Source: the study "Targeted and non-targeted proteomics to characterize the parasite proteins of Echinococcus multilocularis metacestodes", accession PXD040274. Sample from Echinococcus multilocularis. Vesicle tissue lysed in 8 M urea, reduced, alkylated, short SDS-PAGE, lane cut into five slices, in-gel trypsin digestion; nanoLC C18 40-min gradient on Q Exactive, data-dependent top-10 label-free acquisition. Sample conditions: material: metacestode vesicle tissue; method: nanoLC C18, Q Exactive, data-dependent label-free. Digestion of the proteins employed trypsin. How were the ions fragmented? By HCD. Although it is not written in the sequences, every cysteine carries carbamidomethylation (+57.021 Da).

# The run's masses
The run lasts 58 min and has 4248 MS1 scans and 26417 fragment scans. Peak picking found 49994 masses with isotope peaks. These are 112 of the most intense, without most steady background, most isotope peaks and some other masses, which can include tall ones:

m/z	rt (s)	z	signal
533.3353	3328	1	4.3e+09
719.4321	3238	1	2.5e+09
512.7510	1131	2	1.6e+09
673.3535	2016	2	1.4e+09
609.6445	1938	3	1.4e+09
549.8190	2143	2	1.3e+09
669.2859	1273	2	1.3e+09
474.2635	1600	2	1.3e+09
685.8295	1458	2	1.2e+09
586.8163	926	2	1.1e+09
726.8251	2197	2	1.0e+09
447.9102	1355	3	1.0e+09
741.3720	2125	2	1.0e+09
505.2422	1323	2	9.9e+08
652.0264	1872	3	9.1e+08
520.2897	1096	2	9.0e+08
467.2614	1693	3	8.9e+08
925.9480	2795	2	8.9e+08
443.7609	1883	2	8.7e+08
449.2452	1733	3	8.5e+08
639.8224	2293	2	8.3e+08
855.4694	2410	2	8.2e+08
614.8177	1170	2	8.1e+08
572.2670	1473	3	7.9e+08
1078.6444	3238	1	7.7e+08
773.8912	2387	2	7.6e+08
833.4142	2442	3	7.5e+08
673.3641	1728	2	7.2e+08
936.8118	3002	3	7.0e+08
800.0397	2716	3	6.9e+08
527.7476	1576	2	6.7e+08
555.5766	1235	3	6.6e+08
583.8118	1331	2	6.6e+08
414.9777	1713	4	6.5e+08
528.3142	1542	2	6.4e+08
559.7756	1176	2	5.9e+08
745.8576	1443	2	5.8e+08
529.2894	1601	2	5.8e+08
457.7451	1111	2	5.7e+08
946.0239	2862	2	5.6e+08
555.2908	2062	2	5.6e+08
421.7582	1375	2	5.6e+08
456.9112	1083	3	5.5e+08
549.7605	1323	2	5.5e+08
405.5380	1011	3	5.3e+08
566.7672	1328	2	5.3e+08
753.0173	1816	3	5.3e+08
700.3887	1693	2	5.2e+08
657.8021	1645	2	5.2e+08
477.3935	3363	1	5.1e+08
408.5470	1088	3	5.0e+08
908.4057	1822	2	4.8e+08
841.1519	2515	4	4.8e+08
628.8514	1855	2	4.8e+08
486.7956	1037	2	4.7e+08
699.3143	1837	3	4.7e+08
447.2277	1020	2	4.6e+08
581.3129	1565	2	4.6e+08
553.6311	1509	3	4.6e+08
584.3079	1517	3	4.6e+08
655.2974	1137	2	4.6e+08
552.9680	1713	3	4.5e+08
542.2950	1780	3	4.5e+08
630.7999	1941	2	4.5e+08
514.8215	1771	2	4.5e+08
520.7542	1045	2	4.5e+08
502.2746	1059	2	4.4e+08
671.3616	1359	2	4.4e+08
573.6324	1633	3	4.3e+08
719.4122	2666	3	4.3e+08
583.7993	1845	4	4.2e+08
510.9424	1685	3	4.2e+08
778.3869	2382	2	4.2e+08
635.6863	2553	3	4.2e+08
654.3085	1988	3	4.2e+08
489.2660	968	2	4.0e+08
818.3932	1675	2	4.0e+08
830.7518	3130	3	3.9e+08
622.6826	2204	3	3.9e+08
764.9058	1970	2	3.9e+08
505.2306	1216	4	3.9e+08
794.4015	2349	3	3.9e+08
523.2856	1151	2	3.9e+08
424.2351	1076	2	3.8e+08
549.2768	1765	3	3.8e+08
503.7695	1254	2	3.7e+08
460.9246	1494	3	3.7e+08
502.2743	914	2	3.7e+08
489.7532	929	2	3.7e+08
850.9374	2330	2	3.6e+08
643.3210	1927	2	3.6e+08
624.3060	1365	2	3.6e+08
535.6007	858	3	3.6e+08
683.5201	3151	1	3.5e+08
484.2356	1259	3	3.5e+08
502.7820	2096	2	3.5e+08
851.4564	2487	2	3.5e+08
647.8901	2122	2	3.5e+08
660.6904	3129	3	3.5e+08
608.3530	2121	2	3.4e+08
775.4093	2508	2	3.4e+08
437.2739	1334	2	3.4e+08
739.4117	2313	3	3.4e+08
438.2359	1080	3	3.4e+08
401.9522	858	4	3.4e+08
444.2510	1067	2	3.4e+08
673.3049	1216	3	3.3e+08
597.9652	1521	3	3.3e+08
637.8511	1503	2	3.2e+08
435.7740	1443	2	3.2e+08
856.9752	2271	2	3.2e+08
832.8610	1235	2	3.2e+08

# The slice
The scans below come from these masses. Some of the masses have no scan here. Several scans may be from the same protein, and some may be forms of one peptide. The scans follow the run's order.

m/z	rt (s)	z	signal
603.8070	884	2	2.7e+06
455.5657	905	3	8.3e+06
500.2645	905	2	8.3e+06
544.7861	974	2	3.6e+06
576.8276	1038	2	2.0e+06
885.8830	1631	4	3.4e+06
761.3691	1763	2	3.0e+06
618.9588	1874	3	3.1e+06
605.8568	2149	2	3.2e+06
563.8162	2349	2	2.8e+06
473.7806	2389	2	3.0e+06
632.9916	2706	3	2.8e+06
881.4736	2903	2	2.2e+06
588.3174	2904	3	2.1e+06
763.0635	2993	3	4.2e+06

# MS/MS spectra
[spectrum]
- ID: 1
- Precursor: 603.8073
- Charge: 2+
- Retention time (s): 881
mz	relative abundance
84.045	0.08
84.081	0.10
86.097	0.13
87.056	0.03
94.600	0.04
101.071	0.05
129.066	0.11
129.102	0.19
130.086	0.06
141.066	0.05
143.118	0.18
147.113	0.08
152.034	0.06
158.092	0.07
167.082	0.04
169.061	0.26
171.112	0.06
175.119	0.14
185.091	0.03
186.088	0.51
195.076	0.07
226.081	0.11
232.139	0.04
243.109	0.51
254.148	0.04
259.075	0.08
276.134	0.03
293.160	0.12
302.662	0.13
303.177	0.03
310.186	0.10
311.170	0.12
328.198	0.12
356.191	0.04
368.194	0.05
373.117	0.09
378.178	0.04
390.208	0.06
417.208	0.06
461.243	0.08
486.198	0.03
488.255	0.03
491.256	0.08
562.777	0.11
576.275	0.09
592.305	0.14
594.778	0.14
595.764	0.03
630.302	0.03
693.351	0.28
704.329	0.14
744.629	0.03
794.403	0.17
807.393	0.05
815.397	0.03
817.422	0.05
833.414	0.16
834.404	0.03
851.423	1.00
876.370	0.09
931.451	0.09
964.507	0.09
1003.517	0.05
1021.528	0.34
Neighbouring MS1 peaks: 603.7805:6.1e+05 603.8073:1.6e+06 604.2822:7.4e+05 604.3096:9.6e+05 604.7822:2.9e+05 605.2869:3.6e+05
Identified fragments: {"y8": 851.423, "b2": 186.088, "b3": 243.109, "y10": 1021.528, "y6": 693.351, "b2-NH3": 169.061, "internal-GI-CO": 143.118, "y7": 794.403, "y8-H2O": 833.414, "y5": 592.305, "y1": 175.119, "imm(L/I)": 86.097, "a4": 328.198, "b3-NH3": 226.081, "y9": 964.507, "y4": 491.256, "imm(Q-NH3)": 84.045, "a2": 158.092, "y8-H2O++": 417.208, "y3": 390.208, "internal-GI": 171.112, "y10-H2O": 1003.517, "imm(Q)": 101.071, "b4": 356.191, "y2": 303.177}
Suggested sequence: GQGIGTTTTSQR
Confidence: secure, 99%
Close rivals: none in contention

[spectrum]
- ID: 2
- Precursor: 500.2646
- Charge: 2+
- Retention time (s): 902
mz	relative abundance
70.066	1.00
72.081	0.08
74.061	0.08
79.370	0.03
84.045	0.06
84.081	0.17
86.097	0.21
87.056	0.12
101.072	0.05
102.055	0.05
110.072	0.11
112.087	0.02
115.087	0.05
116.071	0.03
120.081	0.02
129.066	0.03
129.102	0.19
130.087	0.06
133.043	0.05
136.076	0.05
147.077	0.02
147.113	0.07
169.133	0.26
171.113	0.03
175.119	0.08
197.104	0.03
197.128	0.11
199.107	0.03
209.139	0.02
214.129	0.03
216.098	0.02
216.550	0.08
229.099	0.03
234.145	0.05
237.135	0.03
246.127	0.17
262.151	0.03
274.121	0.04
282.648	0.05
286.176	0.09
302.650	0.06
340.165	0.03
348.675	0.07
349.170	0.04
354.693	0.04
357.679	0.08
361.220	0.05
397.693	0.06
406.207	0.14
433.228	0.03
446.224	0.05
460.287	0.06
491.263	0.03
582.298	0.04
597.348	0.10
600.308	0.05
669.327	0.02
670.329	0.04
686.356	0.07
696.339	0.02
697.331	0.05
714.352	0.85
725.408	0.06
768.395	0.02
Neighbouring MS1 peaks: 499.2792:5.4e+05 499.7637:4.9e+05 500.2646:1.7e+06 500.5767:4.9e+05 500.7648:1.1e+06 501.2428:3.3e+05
Identified fragments: {"imm(L/I)": 86.097, "a2": 246.127, "imm(H)": 110.072, "y5": 597.348, "imm(V)": 72.081, "y1": 175.119, "y6": 725.408, "y4": 460.287, "imm(Q-NH3)": 84.045, "y3": 361.220, "imm(Q)": 101.072, "a1": 133.043, "b2": 274.121, "y6-NH3++": 354.693, "y2": 262.151, "imm(R-NH3)": 112.087}
Suggested sequence: CLQHVVSR at M+1
Confidence: probable, 90%
Close rivals: none in contention

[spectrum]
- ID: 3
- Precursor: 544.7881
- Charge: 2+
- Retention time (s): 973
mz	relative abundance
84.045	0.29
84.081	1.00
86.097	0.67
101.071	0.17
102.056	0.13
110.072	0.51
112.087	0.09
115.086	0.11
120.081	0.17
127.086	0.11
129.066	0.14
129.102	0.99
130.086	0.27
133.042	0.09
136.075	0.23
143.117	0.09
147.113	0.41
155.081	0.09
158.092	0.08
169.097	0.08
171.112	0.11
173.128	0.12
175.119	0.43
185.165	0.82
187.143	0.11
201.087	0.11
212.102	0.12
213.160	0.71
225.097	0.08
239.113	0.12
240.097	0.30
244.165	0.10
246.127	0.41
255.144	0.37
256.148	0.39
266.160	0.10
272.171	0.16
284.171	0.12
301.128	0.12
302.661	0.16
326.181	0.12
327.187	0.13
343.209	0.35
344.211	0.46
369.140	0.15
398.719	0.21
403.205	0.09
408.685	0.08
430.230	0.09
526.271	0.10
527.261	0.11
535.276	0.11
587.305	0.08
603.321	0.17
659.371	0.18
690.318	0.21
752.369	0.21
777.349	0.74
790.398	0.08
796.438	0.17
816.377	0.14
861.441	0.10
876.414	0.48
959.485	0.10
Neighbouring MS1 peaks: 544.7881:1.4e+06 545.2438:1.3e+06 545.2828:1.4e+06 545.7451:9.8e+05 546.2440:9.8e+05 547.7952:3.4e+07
Identified fragments: {"a2": 185.165, "y7": 777.349, "b2": 213.160, "imm(L/I)": 86.097, "y8": 876.414, "y1": 175.119, "imm(E-H2O)": 84.045, "y6": 690.318, "imm(E)": 102.056, "imm(R-NH3)": 112.087, "y3": 403.205, "y1-NH3": 158.092}
Suggested sequence: VLVSSAENNR
Confidence: secure, 99%
Close rivals: none in contention

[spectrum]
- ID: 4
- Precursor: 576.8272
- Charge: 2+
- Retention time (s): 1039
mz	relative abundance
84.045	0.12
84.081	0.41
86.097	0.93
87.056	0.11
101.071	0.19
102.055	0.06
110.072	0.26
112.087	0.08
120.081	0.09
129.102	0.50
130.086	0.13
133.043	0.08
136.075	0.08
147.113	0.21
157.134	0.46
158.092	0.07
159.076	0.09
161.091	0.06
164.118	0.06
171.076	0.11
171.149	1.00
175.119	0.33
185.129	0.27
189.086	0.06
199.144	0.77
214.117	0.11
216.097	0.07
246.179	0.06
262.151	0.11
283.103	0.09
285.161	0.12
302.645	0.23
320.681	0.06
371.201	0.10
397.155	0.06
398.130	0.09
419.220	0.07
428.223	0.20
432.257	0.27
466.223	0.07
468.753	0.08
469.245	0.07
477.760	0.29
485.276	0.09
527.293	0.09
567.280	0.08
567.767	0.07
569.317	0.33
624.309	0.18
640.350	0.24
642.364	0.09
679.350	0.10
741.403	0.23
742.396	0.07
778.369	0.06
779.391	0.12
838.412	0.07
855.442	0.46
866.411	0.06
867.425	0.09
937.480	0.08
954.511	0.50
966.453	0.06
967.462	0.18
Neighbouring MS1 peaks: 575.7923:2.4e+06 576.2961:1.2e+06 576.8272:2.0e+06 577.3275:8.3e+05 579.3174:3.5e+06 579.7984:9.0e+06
Identified fragments: {"a2": 171.149, "imm(L/I)": 86.097, "b2": 199.144, "y9": 954.511, "y8": 855.442, "y5": 569.317, "y1": 175.119, "y9++": 477.760, "y4": 432.257, "imm(H)": 110.072, "y6": 640.350, "y7": 741.403, "y8++": 428.223, "y5++": 285.161, "y2": 262.151, "imm(N)": 87.056, "internal-VN": 214.117, "y7++": 371.201, "y10++": 527.293, "y9-NH3": 937.480, "y9-H2O++": 468.753, "imm(R-NH3)": 112.087, "internal-NT": 216.097, "y8-NH3": 838.412, "y9-NH3++": 469.245, "y1-NH3": 158.092, "y8-H2O++": 419.220, "y6++": 320.681}
Suggested sequence: VVVNTAHGISR
Confidence: secure, 99%
Close rivals: none in contention

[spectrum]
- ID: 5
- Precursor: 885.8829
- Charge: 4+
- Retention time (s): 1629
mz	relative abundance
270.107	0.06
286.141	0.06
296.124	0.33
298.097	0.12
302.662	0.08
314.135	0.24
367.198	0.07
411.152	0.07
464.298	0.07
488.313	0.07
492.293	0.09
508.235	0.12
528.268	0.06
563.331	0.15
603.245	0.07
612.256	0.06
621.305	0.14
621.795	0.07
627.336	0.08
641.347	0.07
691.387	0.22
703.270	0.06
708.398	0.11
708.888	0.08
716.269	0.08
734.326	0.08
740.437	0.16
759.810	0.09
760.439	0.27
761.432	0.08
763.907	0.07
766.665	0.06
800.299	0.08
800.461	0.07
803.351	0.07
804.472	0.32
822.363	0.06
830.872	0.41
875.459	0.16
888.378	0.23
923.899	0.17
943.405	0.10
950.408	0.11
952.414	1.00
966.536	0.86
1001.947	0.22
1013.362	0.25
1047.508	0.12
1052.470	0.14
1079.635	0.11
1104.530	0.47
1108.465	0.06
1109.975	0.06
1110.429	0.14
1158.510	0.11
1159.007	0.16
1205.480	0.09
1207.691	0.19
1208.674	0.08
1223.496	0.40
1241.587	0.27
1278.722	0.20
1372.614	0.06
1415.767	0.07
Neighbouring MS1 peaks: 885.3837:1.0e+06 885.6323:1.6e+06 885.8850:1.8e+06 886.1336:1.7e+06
Identified fragments: {"y20++": 952.414, "y11": 1104.530, "y17++": 830.872, "b11": 1223.496, "internal-PES-H2O": 296.124, "y12": 1241.587, "y7": 760.439, "internal-PES": 314.135, "y18++": 888.378, "y21++": 1001.947, "y19++": 923.899, "y24++ iso1": 1159.007, "y8": 875.459, "y12++": 621.305, "y22++": 1052.470, "y10": 1047.508, "b4": 508.235, "internal-HC": 298.097, "b8": 950.408, "y24++": 1158.510, "y20-H2O++": 943.405, "b14-H2O++": 759.810, "b11-H2O": 1205.480, "b6": 734.326, "b7-H2O": 803.351, "y4": 488.313, "b11-H2O++": 603.245, "y13": 1372.614, "b10": 1108.465, "y23++": 1109.975, "b11++": 612.256, "y17-NH3++": 822.363}
Suggested sequence: LPHCPESEGTDPDTVGADGGSSMHGGDDGTNSLLR at M+2
Confidence: secure, 99%
Close rivals: none in contention

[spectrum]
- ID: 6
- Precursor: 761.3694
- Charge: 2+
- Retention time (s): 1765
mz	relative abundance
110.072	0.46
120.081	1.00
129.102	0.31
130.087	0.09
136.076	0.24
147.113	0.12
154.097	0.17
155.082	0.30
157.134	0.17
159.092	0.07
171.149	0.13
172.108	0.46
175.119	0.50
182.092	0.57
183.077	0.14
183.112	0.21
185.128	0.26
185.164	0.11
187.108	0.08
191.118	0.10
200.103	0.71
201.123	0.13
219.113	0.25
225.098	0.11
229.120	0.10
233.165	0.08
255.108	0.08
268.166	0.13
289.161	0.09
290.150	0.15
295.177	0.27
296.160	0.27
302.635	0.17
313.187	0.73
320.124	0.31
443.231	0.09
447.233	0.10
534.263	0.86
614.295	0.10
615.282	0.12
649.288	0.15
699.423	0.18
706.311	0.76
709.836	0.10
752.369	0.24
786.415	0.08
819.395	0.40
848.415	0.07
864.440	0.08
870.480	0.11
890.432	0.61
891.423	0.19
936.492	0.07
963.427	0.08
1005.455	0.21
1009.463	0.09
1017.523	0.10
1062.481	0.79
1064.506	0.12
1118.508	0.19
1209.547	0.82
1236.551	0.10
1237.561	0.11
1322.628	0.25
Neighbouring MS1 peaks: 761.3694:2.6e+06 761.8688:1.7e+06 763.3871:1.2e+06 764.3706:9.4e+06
Identified fragments: {"imm(F)": 120.081, "y5": 534.263, "y12": 1209.547, "y11": 1062.481, "y7": 706.311, "b3": 313.187, "b2": 200.103, "y9": 890.432, "b2-H2O": 182.092, "y1": 175.119, "a2": 172.108, "y8": 819.395, "internal-FGD": 320.124, "b3-NH3": 296.160, "b3-H2O": 295.177, "internal-AI": 185.128, "y13": 1322.628, "precursor-H2O++": 752.369, "y10": 1005.455, "internal-AI-CO": 157.134, "y6": 649.288, "b2-NH3": 183.077, "b6-NH3": 615.282, "b6-H2O": 614.295, "y4": 447.233, "b4-NH3": 443.231, "y2": 289.161}
Suggested sequence: QAIFGDALGDSGTNR
Confidence: secure, 99%
Close rivals: none in contention

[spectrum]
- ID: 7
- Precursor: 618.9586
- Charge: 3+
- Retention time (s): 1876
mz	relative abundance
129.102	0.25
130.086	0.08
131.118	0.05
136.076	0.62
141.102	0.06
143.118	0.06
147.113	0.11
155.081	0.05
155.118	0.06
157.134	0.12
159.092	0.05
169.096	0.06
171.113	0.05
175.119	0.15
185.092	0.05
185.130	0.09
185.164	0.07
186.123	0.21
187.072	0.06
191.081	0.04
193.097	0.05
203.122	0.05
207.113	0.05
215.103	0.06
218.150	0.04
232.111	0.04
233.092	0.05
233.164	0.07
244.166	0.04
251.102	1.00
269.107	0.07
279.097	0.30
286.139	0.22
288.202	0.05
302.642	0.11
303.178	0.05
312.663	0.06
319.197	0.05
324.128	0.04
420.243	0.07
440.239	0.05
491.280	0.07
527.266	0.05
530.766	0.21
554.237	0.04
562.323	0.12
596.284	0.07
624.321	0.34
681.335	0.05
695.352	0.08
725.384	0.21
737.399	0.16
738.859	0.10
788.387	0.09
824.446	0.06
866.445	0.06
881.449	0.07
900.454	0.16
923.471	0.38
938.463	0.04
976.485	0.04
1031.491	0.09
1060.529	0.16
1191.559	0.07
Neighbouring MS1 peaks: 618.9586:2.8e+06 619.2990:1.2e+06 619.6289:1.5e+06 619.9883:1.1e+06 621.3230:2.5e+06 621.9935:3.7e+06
Identified fragments: {"a2": 251.102, "imm(Y)": 136.076, "y9": 923.471, "y6": 624.321, "b2": 279.097, "internal-VDA": 286.139, "y10++": 530.766, "y7": 737.399, "y10": 1060.529, "y1": 175.119, "y14++": 738.859, "y15++": 788.387, "internal-MH": 269.107, "y11++": 596.284, "y11": 1191.559, "internal-AV-CO": 143.118, "y6++": 312.663, "internal-DA": 187.072, "y8": 866.445, "internal-VD": 215.103, "y5": 527.266, "internal-AV": 171.113, "y13++": 681.335, "internal-PS": 185.092, "y4": 440.239, "y3": 303.178, "internal-HGE": 324.128}
Suggested sequence: DYVDAVMHGELPSHAGR at M+1
Confidence: secure, 99%
Close rivals: none in contention

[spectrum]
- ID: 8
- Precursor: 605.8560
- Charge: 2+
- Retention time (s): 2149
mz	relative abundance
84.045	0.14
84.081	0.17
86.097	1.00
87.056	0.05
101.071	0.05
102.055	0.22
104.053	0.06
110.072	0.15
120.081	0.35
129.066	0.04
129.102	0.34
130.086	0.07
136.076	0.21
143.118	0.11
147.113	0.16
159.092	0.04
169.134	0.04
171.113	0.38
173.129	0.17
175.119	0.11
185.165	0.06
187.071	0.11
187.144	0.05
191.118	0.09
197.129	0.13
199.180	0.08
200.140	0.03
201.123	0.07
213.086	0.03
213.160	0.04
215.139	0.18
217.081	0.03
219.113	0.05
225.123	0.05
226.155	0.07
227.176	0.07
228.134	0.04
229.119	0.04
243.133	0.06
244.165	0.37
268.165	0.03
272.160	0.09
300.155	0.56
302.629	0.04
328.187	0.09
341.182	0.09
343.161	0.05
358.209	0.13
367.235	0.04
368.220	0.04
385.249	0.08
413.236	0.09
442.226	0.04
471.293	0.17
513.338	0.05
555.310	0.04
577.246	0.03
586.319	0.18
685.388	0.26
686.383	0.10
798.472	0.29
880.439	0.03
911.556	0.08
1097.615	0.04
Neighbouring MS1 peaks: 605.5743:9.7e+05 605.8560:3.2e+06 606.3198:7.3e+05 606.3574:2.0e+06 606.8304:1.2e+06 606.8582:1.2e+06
Identified fragments: {"imm(L/I)": 86.097, "b3": 300.155, "b2": 171.113, "y2": 244.165, "y1-H2O": 129.102, "y7": 798.472, "y6": 685.388, "imm(E)": 102.055, "internal-EI-CO": 215.139, "y5": 586.319, "y4": 471.293, "imm(K-NH3)": 84.081, "y1": 147.113, "imm(E-H2O)": 84.045, "y3": 358.209, "a2": 143.118, "internal-GE": 187.071, "a3": 272.160, "internal-LVD": 328.187, "b4": 413.236, "y3-NH3": 341.182, "internal-IL-CO": 199.180, "y8": 911.556, "internal-DL-CO": 201.123, "internal-IL": 227.176, "y1-NH3": 130.086, "y2-H2O": 226.155, "internal-EI": 243.133, "internal-LV-CO": 185.165, "internal-DLN": 343.161, "imm(N)": 87.056, "internal-EI-H2O": 225.123, "internal-LN": 228.134, "y10": 1097.615, "internal-DL": 229.119, "internal-LV": 213.160, "internal-LN-CO": 200.140}
Suggested sequence: LGEILVDLNPK
Confidence: secure, 99%
Close rivals: none in contention

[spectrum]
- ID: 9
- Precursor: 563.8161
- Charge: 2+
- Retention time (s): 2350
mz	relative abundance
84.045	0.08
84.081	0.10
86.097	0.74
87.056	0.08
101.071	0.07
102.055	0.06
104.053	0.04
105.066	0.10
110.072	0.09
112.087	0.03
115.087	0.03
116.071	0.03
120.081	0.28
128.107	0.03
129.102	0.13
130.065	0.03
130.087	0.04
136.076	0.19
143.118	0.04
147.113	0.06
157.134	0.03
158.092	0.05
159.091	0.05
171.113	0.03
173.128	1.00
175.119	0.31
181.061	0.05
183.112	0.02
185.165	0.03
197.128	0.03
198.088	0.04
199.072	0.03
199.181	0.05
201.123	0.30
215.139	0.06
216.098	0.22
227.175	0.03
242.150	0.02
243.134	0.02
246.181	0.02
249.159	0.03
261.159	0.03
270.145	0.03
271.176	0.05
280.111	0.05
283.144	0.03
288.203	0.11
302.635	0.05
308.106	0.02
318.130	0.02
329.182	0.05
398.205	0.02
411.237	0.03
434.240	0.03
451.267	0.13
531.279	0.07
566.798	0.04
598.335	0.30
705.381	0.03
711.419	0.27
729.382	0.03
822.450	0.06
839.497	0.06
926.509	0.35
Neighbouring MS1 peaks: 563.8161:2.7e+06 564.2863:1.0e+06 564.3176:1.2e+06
Identified fragments: {"a2": 173.128, "imm(L/I)": 86.097, "y7": 926.509, "y1": 175.119, "y4": 598.335, "b2": 201.123, "imm(F)": 120.081, "y5": 711.419, "internal-SQ": 216.098, "imm(Y)": 136.076, "y3": 451.267, "y2": 288.203, "imm(Q-NH3)": 84.045, "imm(Q)": 101.071, "y6-NH3": 822.450, "internal-LSQ": 329.182, "y1-NH3": 158.092, "y2-NH3": 271.176, "internal-SQ-H2O": 198.088, "imm(R-NH3)": 112.087, "internal-LF": 261.159, "b3-H2O": 270.145, "y3-NH3": 434.240, "internal-QL": 242.150, "b2-H2O": 183.112, "b4-H2O": 398.205}
Suggested sequence: SLSQLFYLR
Confidence: secure, 99%
Close rivals: none in contention

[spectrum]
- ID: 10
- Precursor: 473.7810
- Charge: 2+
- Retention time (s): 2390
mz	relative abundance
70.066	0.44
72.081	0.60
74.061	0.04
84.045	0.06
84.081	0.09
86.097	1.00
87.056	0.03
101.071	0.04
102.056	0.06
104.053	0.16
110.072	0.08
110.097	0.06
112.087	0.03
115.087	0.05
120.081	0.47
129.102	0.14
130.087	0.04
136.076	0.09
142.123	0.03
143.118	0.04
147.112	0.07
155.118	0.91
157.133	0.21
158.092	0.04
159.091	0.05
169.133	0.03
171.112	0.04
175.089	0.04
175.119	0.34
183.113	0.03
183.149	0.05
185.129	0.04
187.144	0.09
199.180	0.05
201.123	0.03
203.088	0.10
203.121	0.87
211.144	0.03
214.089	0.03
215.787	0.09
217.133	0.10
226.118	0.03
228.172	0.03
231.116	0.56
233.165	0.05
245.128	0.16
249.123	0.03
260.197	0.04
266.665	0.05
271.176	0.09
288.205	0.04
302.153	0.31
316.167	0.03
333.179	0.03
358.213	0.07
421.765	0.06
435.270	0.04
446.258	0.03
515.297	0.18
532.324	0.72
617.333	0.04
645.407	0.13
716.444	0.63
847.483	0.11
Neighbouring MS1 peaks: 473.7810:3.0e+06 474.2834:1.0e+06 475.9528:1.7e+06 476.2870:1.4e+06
Identified fragments: {"imm(L/I)": 86.097, "a2": 203.121, "y4": 532.324, "y6": 716.444, "imm(V)": 72.081, "b2": 231.116, "imm(F)": 120.081, "imm(P)": 70.066, "y1": 175.119, "b3": 302.153, "internal-AL-CO": 157.133, "y4-NH3": 515.297, "imm(M)": 104.053, "internal-PF": 245.128, "y5": 645.407, "y7": 847.483, "internal-PF-CO": 217.133, "y2-NH3": 271.176, "internal-LPF": 358.213, "internal-LP-CO": 183.149, "y4++": 266.665, "internal-AL": 185.129, "y2": 288.205, "y1-NH3": 158.092, "y3": 435.270, "imm(R-NH3)": 112.087, "internal-MAL": 316.167, "internal-LP": 211.144}
Suggested sequence: VMALPFLR
Confidence: secure, 99%
Close rivals: none in contention

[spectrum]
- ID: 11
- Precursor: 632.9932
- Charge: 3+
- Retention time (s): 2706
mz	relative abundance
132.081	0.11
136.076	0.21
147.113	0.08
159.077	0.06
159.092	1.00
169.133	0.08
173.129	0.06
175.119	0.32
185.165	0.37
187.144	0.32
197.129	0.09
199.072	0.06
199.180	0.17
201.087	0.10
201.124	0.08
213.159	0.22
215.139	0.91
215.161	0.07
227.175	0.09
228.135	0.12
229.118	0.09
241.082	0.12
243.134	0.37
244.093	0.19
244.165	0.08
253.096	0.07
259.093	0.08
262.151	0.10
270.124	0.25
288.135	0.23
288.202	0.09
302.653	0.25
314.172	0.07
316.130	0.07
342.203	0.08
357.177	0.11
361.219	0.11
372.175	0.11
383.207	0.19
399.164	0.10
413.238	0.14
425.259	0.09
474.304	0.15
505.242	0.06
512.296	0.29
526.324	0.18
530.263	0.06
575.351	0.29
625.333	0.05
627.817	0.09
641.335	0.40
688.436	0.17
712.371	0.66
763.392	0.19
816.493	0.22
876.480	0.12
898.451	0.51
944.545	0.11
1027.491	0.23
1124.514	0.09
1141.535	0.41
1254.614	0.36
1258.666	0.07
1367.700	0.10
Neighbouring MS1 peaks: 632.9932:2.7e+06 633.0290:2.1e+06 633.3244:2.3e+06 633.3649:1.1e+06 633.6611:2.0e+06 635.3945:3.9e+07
Identified fragments: {"imm(W)": 159.092, "a2": 215.139, "y6": 712.371, "y7": 898.451, "y9": 1141.535, "y5": 641.335, "b2": 243.134, "y10": 1254.614, "y1": 175.119, "y4": 512.296, "internal-WT-H2O": 270.124, "y8": 1027.491, "internal-WT": 288.135, "internal-NE": 244.093, "internal-IL-CO": 199.180, "internal-LN": 228.135, "internal-LNE": 357.177, "y11": 1367.700, "internal-AE": 201.087, "y10++": 627.817, "y9-NH3": 1124.514, "internal-IL": 227.175, "y3": 425.259, "y2": 288.202, "internal-EW": 316.130, "y8-H2O++": 505.242, "b4": 530.263, "b5-H2O": 625.333}
Suggested sequence: IEWTILNEWAESHLR
Confidence: secure, 99%
Close rivals: none in contention
Probable second peptide in the scan: IVEALIDQAQQLTLVSR [z=3] - b2 213.159, y2 262.151, b3 342.203, y3 361.219, b4 413.238, y4 474.304, b5 526.324, y5 575.351, y6 688.436, y7 816.493, y8 944.545, y11 1258.666

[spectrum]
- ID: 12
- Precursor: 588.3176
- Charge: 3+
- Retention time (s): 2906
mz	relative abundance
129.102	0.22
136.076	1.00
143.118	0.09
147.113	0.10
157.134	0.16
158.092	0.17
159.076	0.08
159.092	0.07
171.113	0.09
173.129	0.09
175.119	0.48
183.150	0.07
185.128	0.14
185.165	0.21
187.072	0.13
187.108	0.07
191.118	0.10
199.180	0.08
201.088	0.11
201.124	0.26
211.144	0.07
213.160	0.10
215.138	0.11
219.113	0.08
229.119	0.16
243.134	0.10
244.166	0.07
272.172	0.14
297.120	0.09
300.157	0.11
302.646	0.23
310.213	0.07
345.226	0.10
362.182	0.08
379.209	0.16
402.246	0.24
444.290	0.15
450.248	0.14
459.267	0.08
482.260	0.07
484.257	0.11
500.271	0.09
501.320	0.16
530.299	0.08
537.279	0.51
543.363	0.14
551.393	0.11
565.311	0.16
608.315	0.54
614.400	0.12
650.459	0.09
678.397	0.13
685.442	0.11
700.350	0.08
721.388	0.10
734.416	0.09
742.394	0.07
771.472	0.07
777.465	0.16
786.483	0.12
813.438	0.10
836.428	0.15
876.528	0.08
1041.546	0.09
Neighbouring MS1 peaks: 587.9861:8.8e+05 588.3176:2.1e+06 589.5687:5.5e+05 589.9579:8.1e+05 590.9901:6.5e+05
Identified fragments: {"y6": 608.315, "y5": 537.279, "y1": 175.119, "y1-NH3": 158.092, "y3": 379.209, "y8": 836.428, "y4": 450.248, "internal-ALD": 300.157, "b8": 813.438, "b10": 1041.546, "b2": 171.113, "b5": 500.271, "a2": 143.118, "y3-NH3": 362.182, "b7": 742.394, "b5-H2O": 482.260}
Suggested sequence: IGLSEIEALDIASAFGR at M+1
Confidence: secure, 99%
Close rivals: none in contention

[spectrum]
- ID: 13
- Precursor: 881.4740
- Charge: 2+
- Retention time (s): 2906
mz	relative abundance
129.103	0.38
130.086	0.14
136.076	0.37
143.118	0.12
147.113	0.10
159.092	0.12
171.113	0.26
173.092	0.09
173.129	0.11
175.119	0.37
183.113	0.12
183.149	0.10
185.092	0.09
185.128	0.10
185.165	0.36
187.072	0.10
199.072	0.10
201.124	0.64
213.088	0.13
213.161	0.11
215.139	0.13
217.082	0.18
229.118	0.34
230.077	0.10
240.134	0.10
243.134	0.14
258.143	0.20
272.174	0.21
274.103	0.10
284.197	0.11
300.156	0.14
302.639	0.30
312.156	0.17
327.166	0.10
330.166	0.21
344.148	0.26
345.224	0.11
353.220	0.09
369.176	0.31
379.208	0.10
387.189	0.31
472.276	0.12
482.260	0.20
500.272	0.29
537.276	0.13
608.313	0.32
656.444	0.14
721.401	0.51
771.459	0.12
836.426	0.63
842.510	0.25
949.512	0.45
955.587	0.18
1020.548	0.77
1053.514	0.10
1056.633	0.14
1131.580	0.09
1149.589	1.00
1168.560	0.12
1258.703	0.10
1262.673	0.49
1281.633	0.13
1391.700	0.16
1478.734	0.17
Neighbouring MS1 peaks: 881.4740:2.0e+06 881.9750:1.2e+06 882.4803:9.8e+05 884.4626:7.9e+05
Identified fragments: {"y11": 1149.589, "y10": 1020.548, "internal-LS": 201.124, "y8": 836.426, "y7": 721.401, "y12": 1262.673, "y9": 949.512, "y1": 175.119, "internal-LD": 229.118, "y6": 608.313, "internal-GLSE": 387.189, "b5": 500.272, "b2": 171.113, "internal-LSE": 330.166, "b5-H2O": 482.260, "internal-GLS": 258.143, "internal-SE": 217.082, "internal-LSE-H2O": 312.156, "y14": 1478.734, "y13": 1391.700, "internal-ALD": 300.156, "internal-EI": 243.134, "y5": 537.276, "internal-EI-CO": 215.139, "a2": 143.118, "internal-LS-H2O": 183.113, "a5": 472.276, "b3": 284.197, "internal-LS-CO": 173.129, "y3": 379.208, "internal-AL": 185.128, "internal-SE-H2O": 199.072, "internal-GLS-H2O": 240.134, "y11-H2O": 1131.580, "b4-H2O": 353.220}
Suggested sequence: IGLSEIEALDIASAFGR
Confidence: secure, 99%
Close rivals: none in contention

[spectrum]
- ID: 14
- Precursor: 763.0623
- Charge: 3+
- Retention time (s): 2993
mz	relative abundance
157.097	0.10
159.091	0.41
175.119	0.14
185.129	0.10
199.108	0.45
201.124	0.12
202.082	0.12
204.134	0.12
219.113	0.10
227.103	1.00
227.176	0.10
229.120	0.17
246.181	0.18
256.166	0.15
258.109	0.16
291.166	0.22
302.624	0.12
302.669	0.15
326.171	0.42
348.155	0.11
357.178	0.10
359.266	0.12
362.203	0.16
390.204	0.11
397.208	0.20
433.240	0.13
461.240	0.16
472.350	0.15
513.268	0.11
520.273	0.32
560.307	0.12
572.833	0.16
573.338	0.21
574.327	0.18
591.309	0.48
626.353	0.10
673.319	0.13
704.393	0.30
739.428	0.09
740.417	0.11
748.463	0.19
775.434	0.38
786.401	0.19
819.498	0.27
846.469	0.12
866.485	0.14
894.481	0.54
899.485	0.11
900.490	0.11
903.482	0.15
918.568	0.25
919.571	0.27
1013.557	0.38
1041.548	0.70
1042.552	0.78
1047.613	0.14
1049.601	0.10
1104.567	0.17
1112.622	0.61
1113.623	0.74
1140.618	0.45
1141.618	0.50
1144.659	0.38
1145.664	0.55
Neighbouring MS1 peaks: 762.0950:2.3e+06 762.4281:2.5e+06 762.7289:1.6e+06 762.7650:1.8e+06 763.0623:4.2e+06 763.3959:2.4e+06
Identified fragments: {"y7": 591.309, "imm(W)": 159.091, "y9": 775.434, "y6": 520.273, "y8": 704.393, "y3": 291.166, "y13": 1104.567, "y4": 362.203, "internal-AEG": 258.109, "y11": 903.482, "b3": 256.166, "y5": 433.240, "y2": 204.134, "y10": 846.469, "b5": 513.268, "b6": 626.353, "b2": 157.097, "internal-VEQ": 357.178, "b7": 739.428}
Suggested sequence: GVVEQLLAEGWSNGAALASAASGK at M+1
Confidence: secure, 99%
Close rivals: none in contention

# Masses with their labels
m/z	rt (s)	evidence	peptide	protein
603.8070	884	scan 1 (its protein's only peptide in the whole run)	GQGIGTTTTSQR	COP9 signalosome complex subunit 6 (A0A068Y0F5) (rests on one peptide)
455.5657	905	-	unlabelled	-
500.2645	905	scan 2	CLQHVVSR at M+1	Oligopeptidase (A0A068Y590)
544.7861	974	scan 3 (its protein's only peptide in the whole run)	VLVSSAENNR	Poly(A) polymerase (A0A068Y0Q0) (rests on one peptide)
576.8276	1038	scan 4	VVVNTAHGISR	Oligopeptidase (A0A068Y590)
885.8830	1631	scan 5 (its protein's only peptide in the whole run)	LPHCPESEGTDPDTVGADGGSSMHGGDDGTNSLLR at M+2	COP9 signalosome complex subunit 6 (A0A068Y0F5) (rests on one peptide)
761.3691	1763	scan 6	QAIFGDALGDSGTNR	Oligopeptidase (A0A068Y590)
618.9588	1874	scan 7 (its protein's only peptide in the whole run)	DYVDAVMHGELPSHAGR at M+1	COP9 signalosome complex subunit 6 (A0A068Y0F5) (rests on one peptide)
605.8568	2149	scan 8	LGEILVDLNPK	Oligopeptidase (A0A068Y590)
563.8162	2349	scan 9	SLSQLFYLR	Oligopeptidase (A0A068Y590)
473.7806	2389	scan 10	VMALPFLR	Oligopeptidase (A0A068Y590)
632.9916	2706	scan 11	IEWTILNEWAESHLR	Oligopeptidase (A0A068Y590)
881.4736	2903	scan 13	IGLSEIEALDIASAFGR	Oligopeptidase (A0A068Y590)
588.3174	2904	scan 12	IGLSEIEALDIASAFGR at M+1	Oligopeptidase (A0A068Y590)
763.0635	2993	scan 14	GVVEQLLAEGWSNGAALASAASGK at M+1	Oligopeptidase (A0A068Y590)

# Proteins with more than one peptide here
- Scans 1, 5 and 7: 3 peptides of COP9 signalosome complex subunit 6 (EmuJ_000331200, A0A068Y0F5). These scans cover residues 231-247, 258-292 and 333-344 of its 370 residues.
- Scans 2, 4, 6, 8, 9, 10, 11, 12, 13 and 14: 9 peptides of Oligopeptidase (EmuJ_000466300, A0A068Y590). These scans cover residues 177-200, 224-232, 435-449, 542-552, 602-626 and 676-709 of its 867 residues.